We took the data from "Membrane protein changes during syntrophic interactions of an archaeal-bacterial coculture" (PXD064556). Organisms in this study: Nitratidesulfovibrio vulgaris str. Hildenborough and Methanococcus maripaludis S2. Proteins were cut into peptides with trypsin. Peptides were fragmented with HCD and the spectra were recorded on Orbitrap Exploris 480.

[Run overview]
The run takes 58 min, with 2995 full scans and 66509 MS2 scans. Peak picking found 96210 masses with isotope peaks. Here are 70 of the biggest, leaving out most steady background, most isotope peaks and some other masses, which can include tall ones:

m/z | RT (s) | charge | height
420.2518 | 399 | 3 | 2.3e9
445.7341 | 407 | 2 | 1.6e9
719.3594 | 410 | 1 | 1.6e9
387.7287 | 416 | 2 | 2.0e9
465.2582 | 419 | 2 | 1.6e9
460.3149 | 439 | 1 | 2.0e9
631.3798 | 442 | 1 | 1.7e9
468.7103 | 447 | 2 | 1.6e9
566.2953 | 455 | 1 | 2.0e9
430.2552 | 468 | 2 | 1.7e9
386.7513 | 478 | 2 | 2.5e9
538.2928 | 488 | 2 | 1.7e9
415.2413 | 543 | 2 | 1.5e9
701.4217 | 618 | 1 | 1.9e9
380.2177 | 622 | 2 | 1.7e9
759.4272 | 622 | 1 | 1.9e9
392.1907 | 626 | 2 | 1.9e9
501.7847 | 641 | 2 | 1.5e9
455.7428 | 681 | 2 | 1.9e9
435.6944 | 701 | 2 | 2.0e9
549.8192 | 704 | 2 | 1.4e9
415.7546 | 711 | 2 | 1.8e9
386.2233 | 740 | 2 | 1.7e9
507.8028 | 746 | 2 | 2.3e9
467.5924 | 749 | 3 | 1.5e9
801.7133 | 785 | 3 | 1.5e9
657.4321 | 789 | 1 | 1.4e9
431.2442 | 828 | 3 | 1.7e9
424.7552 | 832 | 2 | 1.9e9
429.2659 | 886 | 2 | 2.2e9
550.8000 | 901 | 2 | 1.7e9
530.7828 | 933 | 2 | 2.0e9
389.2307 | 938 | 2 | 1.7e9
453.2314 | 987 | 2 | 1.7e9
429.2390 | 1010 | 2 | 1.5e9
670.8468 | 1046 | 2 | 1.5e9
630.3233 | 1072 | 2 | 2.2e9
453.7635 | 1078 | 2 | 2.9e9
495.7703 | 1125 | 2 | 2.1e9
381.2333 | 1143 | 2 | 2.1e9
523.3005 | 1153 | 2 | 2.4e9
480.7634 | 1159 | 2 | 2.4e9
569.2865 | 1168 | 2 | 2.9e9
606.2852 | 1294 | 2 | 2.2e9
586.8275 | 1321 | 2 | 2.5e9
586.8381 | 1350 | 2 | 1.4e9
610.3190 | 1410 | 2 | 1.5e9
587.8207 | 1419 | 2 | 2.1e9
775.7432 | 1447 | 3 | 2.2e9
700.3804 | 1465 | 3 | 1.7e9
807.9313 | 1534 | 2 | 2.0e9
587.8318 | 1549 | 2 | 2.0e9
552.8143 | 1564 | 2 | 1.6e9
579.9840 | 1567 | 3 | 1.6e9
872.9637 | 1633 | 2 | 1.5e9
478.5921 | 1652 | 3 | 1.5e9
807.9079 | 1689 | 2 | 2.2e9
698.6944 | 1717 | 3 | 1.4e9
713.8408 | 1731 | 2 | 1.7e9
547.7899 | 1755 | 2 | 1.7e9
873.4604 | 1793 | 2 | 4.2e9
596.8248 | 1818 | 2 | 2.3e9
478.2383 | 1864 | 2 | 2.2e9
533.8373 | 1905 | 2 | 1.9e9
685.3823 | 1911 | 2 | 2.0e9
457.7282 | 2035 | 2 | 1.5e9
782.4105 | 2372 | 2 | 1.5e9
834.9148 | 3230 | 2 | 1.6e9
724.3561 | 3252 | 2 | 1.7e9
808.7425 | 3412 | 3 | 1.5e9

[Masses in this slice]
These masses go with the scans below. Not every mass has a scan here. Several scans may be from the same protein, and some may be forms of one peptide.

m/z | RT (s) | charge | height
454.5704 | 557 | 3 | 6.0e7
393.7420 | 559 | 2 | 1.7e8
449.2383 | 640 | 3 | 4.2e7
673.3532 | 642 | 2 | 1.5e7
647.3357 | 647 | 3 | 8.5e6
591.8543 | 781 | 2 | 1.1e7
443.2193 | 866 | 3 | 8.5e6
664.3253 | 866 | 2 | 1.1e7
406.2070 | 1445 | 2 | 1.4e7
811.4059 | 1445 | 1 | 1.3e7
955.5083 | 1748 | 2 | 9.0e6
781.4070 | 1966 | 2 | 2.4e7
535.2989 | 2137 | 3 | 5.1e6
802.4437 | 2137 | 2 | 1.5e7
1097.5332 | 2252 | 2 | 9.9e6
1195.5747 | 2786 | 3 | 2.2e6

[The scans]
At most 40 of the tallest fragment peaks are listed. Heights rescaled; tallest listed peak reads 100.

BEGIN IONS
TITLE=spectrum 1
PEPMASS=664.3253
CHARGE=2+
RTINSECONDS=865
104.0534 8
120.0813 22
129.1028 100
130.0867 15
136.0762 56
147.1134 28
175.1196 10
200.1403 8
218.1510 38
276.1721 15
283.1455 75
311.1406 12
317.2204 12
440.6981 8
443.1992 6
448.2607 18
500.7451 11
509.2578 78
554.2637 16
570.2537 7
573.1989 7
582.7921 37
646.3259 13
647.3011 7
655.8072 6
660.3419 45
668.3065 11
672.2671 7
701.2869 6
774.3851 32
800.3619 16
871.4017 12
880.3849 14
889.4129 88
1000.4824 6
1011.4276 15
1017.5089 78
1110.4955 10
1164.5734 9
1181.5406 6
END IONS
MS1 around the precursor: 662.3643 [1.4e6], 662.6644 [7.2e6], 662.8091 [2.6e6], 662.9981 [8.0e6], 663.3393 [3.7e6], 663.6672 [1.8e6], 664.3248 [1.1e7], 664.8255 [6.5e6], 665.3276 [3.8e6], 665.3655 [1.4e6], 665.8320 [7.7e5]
Fragment ions: 147.1134 -> y1, 218.1510 -> y2, 317.2204 -> y3, 448.2607 -> y4, 660.3419 -> y6, 774.3851 -> y7, 889.4129 -> y8, 1017.5089 -> y9, 509.2578 -> y9^2, 1164.5734 -> y10, 582.7921 -> y10^2, 311.1406 -> b2, 554.2637 -> b4, 668.3065 -> b5, 880.3849 -> b7, 440.6981 -> b7^2, 1011.4276 -> b8, 1110.4955 -> b9, 1181.5406 -> b10, 129.1028 -> y1-H2O, 130.0867 -> y1-NH3, 200.1403 -> y2-H2O, 871.4017 -> y8-H2O, 1000.4824 -> y9-NH3, 500.7451 -> y9-NH3^2, 283.1455 -> a2, 655.8072 -> p-NH3^2, 276.1721 -> int. FK, 443.1992 -> int. PDMV, 104.0534 -> immonium M, 120.0813 -> immonium F, 136.0762 -> immonium Y
Suggested sequence: YFKDNPDMVAK (near certain, 99%)

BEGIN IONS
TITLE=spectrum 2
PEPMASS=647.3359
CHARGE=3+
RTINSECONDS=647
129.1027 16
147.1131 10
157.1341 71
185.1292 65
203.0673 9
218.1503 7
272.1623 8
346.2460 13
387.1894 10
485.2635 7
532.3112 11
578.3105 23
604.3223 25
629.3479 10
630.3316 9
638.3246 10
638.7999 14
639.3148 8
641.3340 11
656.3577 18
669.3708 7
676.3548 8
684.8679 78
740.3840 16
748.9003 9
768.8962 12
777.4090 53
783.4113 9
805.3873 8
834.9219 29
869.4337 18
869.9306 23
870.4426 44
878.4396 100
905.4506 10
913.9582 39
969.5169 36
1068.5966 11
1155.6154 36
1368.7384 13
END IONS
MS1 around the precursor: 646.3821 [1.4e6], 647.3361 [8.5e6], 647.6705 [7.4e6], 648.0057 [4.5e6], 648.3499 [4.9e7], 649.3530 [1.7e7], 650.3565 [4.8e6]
Fragment ions: 147.1131 -> y1, 218.1503 -> y2, 346.2460 -> y3, 532.3112 -> y5, 669.3708 -> y6, 783.4113 -> y7, 870.4426 -> y8, 969.5169 -> y9, 485.2635 -> y9^2, 1155.6154 -> y11, 578.3105 -> y11^2, 656.3577 -> y13^2, 1368.7384 -> y14, 684.8679 -> y14^2, 748.9003 -> y15^2, 777.4090 -> y16^2, 834.9219 -> y17^2, 878.4396 -> y18^2, 913.9582 -> y19^2, 185.1292 -> b2, 272.1623 -> b3, 387.1894 -> b4, 129.1027 -> y1-H2O, 676.3548 -> y14-NH3^2, 740.3840 -> y15-NH3^2, 768.8962 -> y16-NH3^2, 869.4337 -> y18-H2O^2, 869.9306 -> y18-NH3^2, 905.4506 -> y19-NH3^2, 157.1341 -> a2, 641.3340 -> p-H2O^3, 203.0673 -> int. SD
Suggested sequence: LASDGQGGVSVVSNHADKAK (near certain, 99%)

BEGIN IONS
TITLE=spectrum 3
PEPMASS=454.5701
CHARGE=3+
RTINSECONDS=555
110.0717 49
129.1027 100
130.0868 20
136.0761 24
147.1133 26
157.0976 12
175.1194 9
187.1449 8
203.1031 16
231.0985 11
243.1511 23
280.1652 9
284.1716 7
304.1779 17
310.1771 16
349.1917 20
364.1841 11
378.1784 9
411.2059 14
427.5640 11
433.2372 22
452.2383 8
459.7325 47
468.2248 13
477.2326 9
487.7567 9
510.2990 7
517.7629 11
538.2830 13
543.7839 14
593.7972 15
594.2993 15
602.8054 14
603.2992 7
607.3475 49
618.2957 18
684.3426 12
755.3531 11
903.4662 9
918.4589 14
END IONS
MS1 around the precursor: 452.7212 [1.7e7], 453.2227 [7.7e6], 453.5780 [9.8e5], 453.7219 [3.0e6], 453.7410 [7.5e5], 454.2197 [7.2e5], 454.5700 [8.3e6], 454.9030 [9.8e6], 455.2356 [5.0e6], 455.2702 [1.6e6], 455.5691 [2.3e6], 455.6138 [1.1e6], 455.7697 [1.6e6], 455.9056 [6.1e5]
Fragment ions: 147.1133 -> y1, 310.1771 -> y2, 510.2990 -> y4, 607.3475 -> y5, 304.1779 -> y5^2, 543.7839 -> y9^2, 618.2957 -> b5, 755.3531 -> b6, 378.1784 -> b6^2, 477.2326 -> b8^2, 129.1027 -> y1-H2O, 130.0868 -> y1-NH3, 468.2248 -> b8-H2O^2, 517.7629 -> b9-H2O^2, 433.2372 -> p-CH4SO^3, 110.0717 -> immonium H, 136.0761 -> immonium Y
Suggested sequence: M[+15.9949]KDNIHPTVYK (near certain, 99%)

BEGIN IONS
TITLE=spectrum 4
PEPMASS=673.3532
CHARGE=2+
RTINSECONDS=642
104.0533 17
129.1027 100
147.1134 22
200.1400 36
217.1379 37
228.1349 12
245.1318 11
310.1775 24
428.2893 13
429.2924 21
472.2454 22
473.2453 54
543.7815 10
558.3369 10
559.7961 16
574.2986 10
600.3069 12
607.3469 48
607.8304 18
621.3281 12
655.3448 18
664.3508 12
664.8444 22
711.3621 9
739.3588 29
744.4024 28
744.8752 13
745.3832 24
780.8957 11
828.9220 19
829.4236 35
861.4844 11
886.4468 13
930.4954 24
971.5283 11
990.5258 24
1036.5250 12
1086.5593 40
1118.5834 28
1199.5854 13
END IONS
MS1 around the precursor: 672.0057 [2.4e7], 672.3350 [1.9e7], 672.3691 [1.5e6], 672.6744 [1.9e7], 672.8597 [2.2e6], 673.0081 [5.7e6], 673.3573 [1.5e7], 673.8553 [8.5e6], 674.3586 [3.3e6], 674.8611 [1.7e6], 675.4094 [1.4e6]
Against scan 3, this peptide measures about 16.00 Da lighter. Recurring here: that scan's y1, y2, y5 and y9^2. Moved by the same mass: that scan's b6 to 739.3588.
Fragment ions: 147.1134 -> y1, 310.1775 -> y2, 607.3469 -> y5, 744.4024 -> y6, 971.5283 -> y8, 1086.5593 -> y9, 543.7815 -> y9^2, 607.8304 -> y10^2, 739.3588 -> b6, 1036.5250 -> b9, 1199.5854 -> b10, 600.3069 -> b10^2, 129.1027 -> y1-H2O, 711.3621 -> a6, 664.3508 -> p-H2O^2, 664.8444 -> p-NH3^2, 104.0533 -> immonium M
Suggested sequence: MKDNIHPTVYK (near certain, 99%)

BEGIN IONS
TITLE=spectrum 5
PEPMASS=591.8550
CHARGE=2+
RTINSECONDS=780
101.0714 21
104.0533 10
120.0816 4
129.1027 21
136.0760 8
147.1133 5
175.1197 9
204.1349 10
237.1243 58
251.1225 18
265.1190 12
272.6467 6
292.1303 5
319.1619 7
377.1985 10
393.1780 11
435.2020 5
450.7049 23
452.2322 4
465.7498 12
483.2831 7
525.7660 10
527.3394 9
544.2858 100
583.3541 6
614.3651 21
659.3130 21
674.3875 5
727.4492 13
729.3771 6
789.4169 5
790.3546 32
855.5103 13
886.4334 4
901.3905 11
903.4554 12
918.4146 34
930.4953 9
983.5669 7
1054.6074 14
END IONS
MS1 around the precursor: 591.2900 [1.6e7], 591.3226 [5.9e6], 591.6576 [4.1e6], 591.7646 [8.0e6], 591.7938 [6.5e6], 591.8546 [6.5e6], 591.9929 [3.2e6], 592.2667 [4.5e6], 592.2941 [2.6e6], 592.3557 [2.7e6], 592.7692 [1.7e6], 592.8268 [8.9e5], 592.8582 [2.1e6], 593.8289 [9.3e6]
Fragment ions: 175.1197 -> y1, 614.3651 -> y6, 727.4492 -> y7, 855.5103 -> y8, 983.5669 -> y9, 1054.6074 -> y10, 483.2831 -> y9-H2O^2, 101.0714 -> immonium Q
Suggested sequence: KAQQISPAALR (near certain, 99%)
Apparently also in the isolation window: TYQMDPANSR (2+), giving 265.1190 -> b2, 393.1780 -> b3, 544.2858 -> y5, 659.3130 -> y6, 790.3546 -> y7, 918.4146 -> y8

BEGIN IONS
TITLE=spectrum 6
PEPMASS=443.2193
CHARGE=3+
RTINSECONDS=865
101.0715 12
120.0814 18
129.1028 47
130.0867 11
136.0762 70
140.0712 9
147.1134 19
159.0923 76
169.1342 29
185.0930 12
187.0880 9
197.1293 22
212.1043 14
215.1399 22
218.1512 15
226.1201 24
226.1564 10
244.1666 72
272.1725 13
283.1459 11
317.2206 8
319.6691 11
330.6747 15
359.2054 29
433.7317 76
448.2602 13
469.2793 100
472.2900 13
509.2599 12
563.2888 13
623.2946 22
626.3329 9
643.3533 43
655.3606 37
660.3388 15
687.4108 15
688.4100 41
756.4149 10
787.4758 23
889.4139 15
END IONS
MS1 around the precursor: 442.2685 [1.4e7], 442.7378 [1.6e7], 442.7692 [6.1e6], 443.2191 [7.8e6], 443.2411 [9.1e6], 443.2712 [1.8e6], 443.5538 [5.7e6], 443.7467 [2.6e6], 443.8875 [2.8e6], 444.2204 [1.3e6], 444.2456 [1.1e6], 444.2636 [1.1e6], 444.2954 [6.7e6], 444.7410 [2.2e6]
Same neutral mass as scan 1, at another charge and at about the same time. Shared peaks include scan 1's y1, y2, y3, y4, y6, y8 and y9^2.
Fragment ions: 147.1134 -> y1, 218.1512 -> y2, 317.2206 -> y3, 448.2602 -> y4, 563.2888 -> y5, 660.3388 -> y6, 330.6747 -> y6^2, 889.4139 -> y8, 509.2599 -> y9^2, 129.1028 -> y1-H2O, 130.0867 -> y1-NH3, 283.1459 -> a2, 120.0814 -> immonium F, 136.0762 -> immonium Y
Suggested sequence: YFKDNPDMVAK (near certain, 99%)

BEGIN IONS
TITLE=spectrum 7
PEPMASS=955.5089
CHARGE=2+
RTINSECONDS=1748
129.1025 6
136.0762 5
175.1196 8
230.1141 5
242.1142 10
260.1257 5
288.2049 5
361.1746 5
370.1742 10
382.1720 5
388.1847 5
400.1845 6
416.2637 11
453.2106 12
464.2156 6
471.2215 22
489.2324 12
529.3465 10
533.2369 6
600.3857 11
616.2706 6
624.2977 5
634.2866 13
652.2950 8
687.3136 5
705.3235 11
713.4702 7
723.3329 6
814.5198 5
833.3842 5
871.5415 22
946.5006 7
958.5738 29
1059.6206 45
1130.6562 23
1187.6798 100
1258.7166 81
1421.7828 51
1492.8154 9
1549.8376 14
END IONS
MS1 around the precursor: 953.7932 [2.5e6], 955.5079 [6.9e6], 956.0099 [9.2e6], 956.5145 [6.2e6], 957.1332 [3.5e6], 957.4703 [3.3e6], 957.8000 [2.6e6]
Fragment ions: 175.1196 -> y1, 288.2049 -> y2, 416.2637 -> y3, 529.3465 -> y4, 600.3857 -> y5, 713.4702 -> y6, 814.5198 -> y7, 871.5415 -> y8, 958.5738 -> y9, 1059.6206 -> y10, 1130.6562 -> y11, 1187.6798 -> y12, 1258.7166 -> y13, 1421.7828 -> y14, 1492.8154 -> y15, 1549.8376 -> y16, 260.1257 -> b3, 361.1746 -> b4, 489.2324 -> b6, 652.2950 -> b7, 723.3329 -> b8, 242.1142 -> b3-H2O, 400.1845 -> b5-H2O, 471.2215 -> b6-H2O, 634.2866 -> b7-H2O, 705.3235 -> b8-H2O, 833.3842 -> b10-H2O, 624.2977 -> a7, 946.5006 -> p-H2O^2, 230.1141 -> int. ATG, 136.0762 -> immonium Y
Suggested sequence: TSATGAYAGATSGTLALQLR (near certain, 99%)

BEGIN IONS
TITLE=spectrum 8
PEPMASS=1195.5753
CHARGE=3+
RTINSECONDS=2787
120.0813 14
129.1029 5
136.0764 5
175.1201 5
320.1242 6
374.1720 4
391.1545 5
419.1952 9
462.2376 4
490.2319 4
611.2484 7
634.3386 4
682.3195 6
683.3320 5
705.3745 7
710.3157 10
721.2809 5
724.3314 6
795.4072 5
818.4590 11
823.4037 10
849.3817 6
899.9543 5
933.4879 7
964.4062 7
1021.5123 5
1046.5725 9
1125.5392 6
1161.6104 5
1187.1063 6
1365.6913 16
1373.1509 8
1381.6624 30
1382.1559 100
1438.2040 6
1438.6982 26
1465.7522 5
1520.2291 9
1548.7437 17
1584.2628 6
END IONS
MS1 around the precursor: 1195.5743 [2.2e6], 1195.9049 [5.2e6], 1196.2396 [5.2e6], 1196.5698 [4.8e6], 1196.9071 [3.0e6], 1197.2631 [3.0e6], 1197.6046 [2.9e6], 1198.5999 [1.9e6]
Fragment ions: no assignments
Suggested sequence: no confident match
Some peaks fit a peptide that may have been co-isolated: VGFDAGYLPFEMTDKNGNYVGFDIDIAKEMAR (3+), giving 175.1201 -> y1, 419.1952 -> b4, 490.2319 -> b5, 634.3386 -> y5, 705.3745 -> y6, 710.3157 -> b7, 818.4590 -> y7, 823.4037 -> b8, 933.4879 -> y8, 1046.5725 -> y9, 1365.6913 -> y12

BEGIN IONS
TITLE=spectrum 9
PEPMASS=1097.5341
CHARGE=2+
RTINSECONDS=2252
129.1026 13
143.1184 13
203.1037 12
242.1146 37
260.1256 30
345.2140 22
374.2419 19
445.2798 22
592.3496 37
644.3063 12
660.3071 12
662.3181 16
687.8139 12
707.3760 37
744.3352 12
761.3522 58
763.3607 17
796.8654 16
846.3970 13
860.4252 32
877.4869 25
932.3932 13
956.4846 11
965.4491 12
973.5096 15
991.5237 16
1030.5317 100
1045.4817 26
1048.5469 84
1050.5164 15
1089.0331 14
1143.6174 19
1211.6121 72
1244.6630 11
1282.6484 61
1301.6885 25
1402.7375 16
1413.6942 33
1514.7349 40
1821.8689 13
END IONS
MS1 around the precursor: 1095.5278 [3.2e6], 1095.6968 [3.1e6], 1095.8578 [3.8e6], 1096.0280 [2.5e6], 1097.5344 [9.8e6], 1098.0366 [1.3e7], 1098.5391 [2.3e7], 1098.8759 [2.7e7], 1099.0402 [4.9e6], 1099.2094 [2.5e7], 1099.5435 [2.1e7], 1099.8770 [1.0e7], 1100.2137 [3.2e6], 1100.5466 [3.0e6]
Fragment ions: 374.2419 -> y3, 445.2798 -> y4, 592.3496 -> y5, 707.3760 -> y6, 877.4869 -> y8, 991.5237 -> y9, 1048.5469 -> y10, 1211.6121 -> y11, 1282.6484 -> y12, 1413.6942 -> y13, 1514.7349 -> y14, 1821.8689 -> y17, 203.1037 -> b2, 260.1256 -> b3, 129.1026 -> y1-H2O, 973.5096 -> y9-H2O, 1030.5317 -> y10-H2O, 242.1146 -> b3-H2O, 662.3181 -> b7-H2O, 763.3607 -> b8-H2O, 965.4491 -> b10-H2O
Suggested sequence: TTGIGSYTMAYGNGIDFANLK (near certain, 99%)

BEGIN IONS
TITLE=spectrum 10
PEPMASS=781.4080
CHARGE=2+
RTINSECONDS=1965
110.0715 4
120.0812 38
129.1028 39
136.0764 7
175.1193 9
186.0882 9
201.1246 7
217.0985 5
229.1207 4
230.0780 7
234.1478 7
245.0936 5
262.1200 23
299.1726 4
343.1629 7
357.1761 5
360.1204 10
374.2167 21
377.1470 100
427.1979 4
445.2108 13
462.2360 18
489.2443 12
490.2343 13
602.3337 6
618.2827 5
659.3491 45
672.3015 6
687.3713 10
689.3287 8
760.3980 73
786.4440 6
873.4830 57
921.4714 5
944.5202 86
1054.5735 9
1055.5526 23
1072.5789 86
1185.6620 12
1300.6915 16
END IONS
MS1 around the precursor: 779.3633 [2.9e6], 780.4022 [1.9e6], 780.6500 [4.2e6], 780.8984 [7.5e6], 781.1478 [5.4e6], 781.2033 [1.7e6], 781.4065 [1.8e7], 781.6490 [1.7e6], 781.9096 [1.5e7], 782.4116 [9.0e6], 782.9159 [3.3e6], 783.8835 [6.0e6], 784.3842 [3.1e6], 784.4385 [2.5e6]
Fragment ions: 175.1193 -> y1, 374.2167 -> y3, 489.2443 -> y4, 602.3337 -> y5, 659.3491 -> y6, 760.3980 -> y7, 873.4830 -> y8, 944.5202 -> y9, 1072.5789 -> y10, 1185.6620 -> y11, 1300.6915 -> y12, 262.1200 -> b2, 377.1470 -> b3, 490.2343 -> b4, 689.3287 -> b6, 1054.5735 -> y10-H2O, 245.0936 -> b2-NH3, 360.1204 -> b3-NH3, 672.3015 -> b6-NH3, 1055.5526 -> b10-H2O, 462.2360 -> a4, 201.1246 -> int. DI-CO, 229.1207 -> int. DI, 230.0780 -> int. ND, 343.1629 -> int. NDI, 357.1761 -> int. DIQ, 120.0812 -> immonium F
Suggested sequence: FNDIQALTGLDQAR (near certain, 99%)

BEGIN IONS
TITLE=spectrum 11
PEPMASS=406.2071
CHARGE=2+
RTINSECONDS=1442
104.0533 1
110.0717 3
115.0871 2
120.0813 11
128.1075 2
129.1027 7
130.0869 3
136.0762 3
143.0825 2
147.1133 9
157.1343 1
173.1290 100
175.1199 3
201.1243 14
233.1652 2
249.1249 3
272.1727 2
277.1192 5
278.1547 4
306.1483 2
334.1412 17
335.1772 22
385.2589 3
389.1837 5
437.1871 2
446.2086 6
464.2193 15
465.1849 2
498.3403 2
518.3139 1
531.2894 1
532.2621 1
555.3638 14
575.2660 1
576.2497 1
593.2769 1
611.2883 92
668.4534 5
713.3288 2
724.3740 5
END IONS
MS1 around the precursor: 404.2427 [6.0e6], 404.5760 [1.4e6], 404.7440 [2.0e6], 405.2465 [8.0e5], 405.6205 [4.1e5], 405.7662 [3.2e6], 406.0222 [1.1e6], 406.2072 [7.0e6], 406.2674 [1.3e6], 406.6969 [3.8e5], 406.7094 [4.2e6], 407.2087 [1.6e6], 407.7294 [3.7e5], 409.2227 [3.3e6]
Fragment ions: 147.1133 -> y1, 278.1547 -> y2, 335.1772 -> y3, 464.2193 -> y4, 611.2883 -> y5, 306.1483 -> y5^2, 724.3740 -> y6, 201.1243 -> b2, 129.1027 -> y1-H2O, 130.0869 -> y1-NH3, 446.2086 -> y4-H2O, 593.2769 -> y5-H2O, 173.1290 -> a2, 249.1249 -> int. FE-CO, 277.1192 -> int. FE, 334.1412 -> int. FEG, 465.1849 -> int. FEGM, 104.0533 -> immonium M, 120.0813 -> immonium F
Suggested sequence: SLFEGMK (near certain, 99%)
Apparently also in the isolation window: AALGIIPR (2+), giving 143.0825 -> b2, 175.1199 -> y1, 272.1727 -> y2, 385.2589 -> y3, 498.3403 -> y4, 555.3638 -> y5, 668.4534 -> y6

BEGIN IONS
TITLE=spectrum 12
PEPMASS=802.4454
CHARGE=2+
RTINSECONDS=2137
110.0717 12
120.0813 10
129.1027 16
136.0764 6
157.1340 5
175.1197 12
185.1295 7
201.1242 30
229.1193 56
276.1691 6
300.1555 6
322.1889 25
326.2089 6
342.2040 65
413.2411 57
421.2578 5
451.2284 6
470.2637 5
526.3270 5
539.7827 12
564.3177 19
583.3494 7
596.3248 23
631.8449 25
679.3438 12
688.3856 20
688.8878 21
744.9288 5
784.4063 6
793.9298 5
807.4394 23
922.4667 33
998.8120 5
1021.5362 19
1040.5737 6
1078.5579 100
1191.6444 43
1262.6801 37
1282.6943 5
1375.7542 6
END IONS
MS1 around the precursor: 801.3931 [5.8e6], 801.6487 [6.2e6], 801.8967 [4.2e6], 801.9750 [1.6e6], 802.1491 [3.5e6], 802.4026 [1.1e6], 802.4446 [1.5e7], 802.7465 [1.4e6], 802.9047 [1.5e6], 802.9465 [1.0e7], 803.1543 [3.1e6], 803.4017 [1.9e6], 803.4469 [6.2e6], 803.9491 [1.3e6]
Fragment ions: 175.1197 -> y1, 322.1889 -> y2, 451.2284 -> y3, 564.3177 -> y4, 679.3438 -> y5, 807.4394 -> y6, 922.4667 -> y7, 1021.5362 -> y8, 1078.5579 -> y9, 539.7827 -> y9^2, 1191.6444 -> y10, 596.3248 -> y10^2, 1262.6801 -> y11, 631.8449 -> y11^2, 1375.7542 -> y12, 688.3856 -> y12^2, 744.9288 -> y13^2, 229.1193 -> b2, 342.2040 -> b3, 413.2411 -> b4, 526.3270 -> b5, 583.3494 -> b6, 1040.5737 -> b10, 1282.6943 -> b12, 201.1242 -> a2, 793.9298 -> p-NH3^2, 157.1340 -> int. LA-CO, 185.1295 -> int. LA, 120.0813 -> immonium F, 688.8878 -> y12^2 iso1
Suggested sequence: DLLALGVDKDIEFR (near certain, 99%)

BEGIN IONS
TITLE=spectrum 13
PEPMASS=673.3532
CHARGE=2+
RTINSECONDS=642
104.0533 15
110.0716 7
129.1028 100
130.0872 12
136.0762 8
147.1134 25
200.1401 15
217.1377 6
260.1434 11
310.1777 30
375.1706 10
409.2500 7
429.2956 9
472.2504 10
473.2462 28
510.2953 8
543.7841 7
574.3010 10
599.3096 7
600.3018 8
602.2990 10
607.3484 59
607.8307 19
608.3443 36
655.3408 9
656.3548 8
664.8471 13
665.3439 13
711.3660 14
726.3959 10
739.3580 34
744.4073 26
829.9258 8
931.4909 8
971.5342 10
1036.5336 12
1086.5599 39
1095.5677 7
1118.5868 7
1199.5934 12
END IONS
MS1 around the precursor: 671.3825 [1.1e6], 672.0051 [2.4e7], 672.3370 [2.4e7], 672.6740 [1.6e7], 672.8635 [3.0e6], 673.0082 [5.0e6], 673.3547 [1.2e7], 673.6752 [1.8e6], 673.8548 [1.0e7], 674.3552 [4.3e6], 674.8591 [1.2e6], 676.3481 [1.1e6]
Same precursor as scan 4 and at about the same time. The peaks in common include scan 4's y1, y2, y5, y6, y8, y9, y9^2 and y10^2.
Fragment ions: 147.1134 -> y1, 310.1777 -> y2, 409.2500 -> y3, 510.2953 -> y4, 607.3484 -> y5, 744.4073 -> y6, 971.5342 -> y8, 1086.5599 -> y9, 543.7841 -> y9^2, 607.8307 -> y10^2, 260.1434 -> b2, 375.1706 -> b3, 602.2990 -> b5, 739.3580 -> b6, 1036.5336 -> b9, 1199.5934 -> b10, 600.3018 -> b10^2, 129.1028 -> y1-H2O, 130.0872 -> y1-NH3, 726.3959 -> y6-H2O, 574.3010 -> a5, 711.3660 -> a6, 664.8471 -> p-NH3^2, 104.0533 -> immonium M, 110.0716 -> immonium H, 136.0762 -> immonium Y, 665.3439 -> p-NH3^2 iso1
Suggested sequence: MKDNIHPTVYK (near certain, 99%)

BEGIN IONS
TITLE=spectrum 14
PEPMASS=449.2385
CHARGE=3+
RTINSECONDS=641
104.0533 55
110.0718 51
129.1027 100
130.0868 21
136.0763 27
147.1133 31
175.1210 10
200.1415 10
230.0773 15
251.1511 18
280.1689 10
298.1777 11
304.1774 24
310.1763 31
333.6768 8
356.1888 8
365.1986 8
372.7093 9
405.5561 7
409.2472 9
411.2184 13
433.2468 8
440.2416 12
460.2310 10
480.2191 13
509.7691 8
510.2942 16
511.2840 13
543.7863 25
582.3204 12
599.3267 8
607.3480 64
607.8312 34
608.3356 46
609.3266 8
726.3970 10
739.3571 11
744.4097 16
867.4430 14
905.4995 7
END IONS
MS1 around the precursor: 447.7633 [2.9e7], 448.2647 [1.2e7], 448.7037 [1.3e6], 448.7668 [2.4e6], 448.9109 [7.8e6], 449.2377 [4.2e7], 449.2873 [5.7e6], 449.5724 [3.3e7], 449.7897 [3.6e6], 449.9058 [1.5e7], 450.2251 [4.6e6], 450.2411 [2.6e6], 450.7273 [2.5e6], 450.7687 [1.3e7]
The same neutral mass as scan 4, in a different charge state and at about the same time. Recurring here: scan 4's b6, y1, y2, y5, y6, y9^2 and y10^2.
Fragment ions: 147.1133 -> y1, 310.1763 -> y2, 409.2472 -> y3, 510.2942 -> y4, 607.3480 -> y5, 304.1774 -> y5^2, 744.4097 -> y6, 372.7093 -> y6^2, 543.7863 -> y9^2, 607.8312 -> y10^2, 405.5561 -> y10^3, 739.3571 -> b6, 129.1027 -> y1-H2O, 130.0868 -> y1-NH3, 726.3970 -> y6-H2O, 599.3267 -> y10-NH3^2, 460.2310 -> b8-H2O^2, 509.7691 -> b9-H2O^2, 230.0773 -> int. DN, 251.1511 -> int. IH, 280.1689 -> int. PTV-H2O, 298.1777 -> int. PTV, 480.2191 -> int. DNIH, 104.0533 -> immonium M, 110.0718 -> immonium H, 136.0763 -> immonium Y, 608.3356 -> y10^2 iso1
Suggested sequence: MKDNIHPTVYK (near certain, 99%)

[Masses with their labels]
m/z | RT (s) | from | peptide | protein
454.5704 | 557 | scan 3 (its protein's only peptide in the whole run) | M[+15.9949]KDNIHPTVYK | rpmE (rests on one peptide)
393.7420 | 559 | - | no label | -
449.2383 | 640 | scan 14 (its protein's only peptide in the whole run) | MKDNIHPTVYK | rpmE (rests on one peptide)
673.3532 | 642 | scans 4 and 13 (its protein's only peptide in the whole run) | MKDNIHPTVYK | rpmE (rests on one peptide)
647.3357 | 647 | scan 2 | LASDGQGGVSVVSNHADKAK | Uncharacterized protein (Q72AW0)
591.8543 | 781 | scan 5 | KAQQISPAALR | Uncharacterized protein (Q72AW0)
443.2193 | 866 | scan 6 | YFKDNPDMVAK | Uncharacterized protein (Q72AW0)
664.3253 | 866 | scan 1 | YFKDNPDMVAK | Uncharacterized protein (Q72AW0)
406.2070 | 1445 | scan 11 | SLFEGMK | Uncharacterized protein (Q72AW0)
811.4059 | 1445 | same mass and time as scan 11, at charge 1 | SLFEGMK | Uncharacterized protein (Q72AW0)
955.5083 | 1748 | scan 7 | TSATGAYAGATSGTLALQLR | Uncharacterized protein (Q72AW0)
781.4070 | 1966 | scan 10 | FNDIQALTGLDQAR | Uncharacterized protein (Q72AW0)
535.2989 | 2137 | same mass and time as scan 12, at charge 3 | DLLALGVDKDIEFR | Uncharacterized protein (Q72AW0)
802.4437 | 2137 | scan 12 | DLLALGVDKDIEFR | Uncharacterized protein (Q72AW0)
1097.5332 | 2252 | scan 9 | TTGIGSYTMAYGNGIDFANLK | Uncharacterized protein (Q72AW0)
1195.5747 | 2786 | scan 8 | no label | -

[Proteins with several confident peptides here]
- Scans 1, 2, 5, 6, 7, 9, 10, 11 and 12: 8 peptides of Uncharacterized protein (DVU_1880, Q72AW0, Nitratidesulfovibrio vulgaris). These scans cover residues 3-23, 44-70, 100-133 and 137-172 of its 213 residues.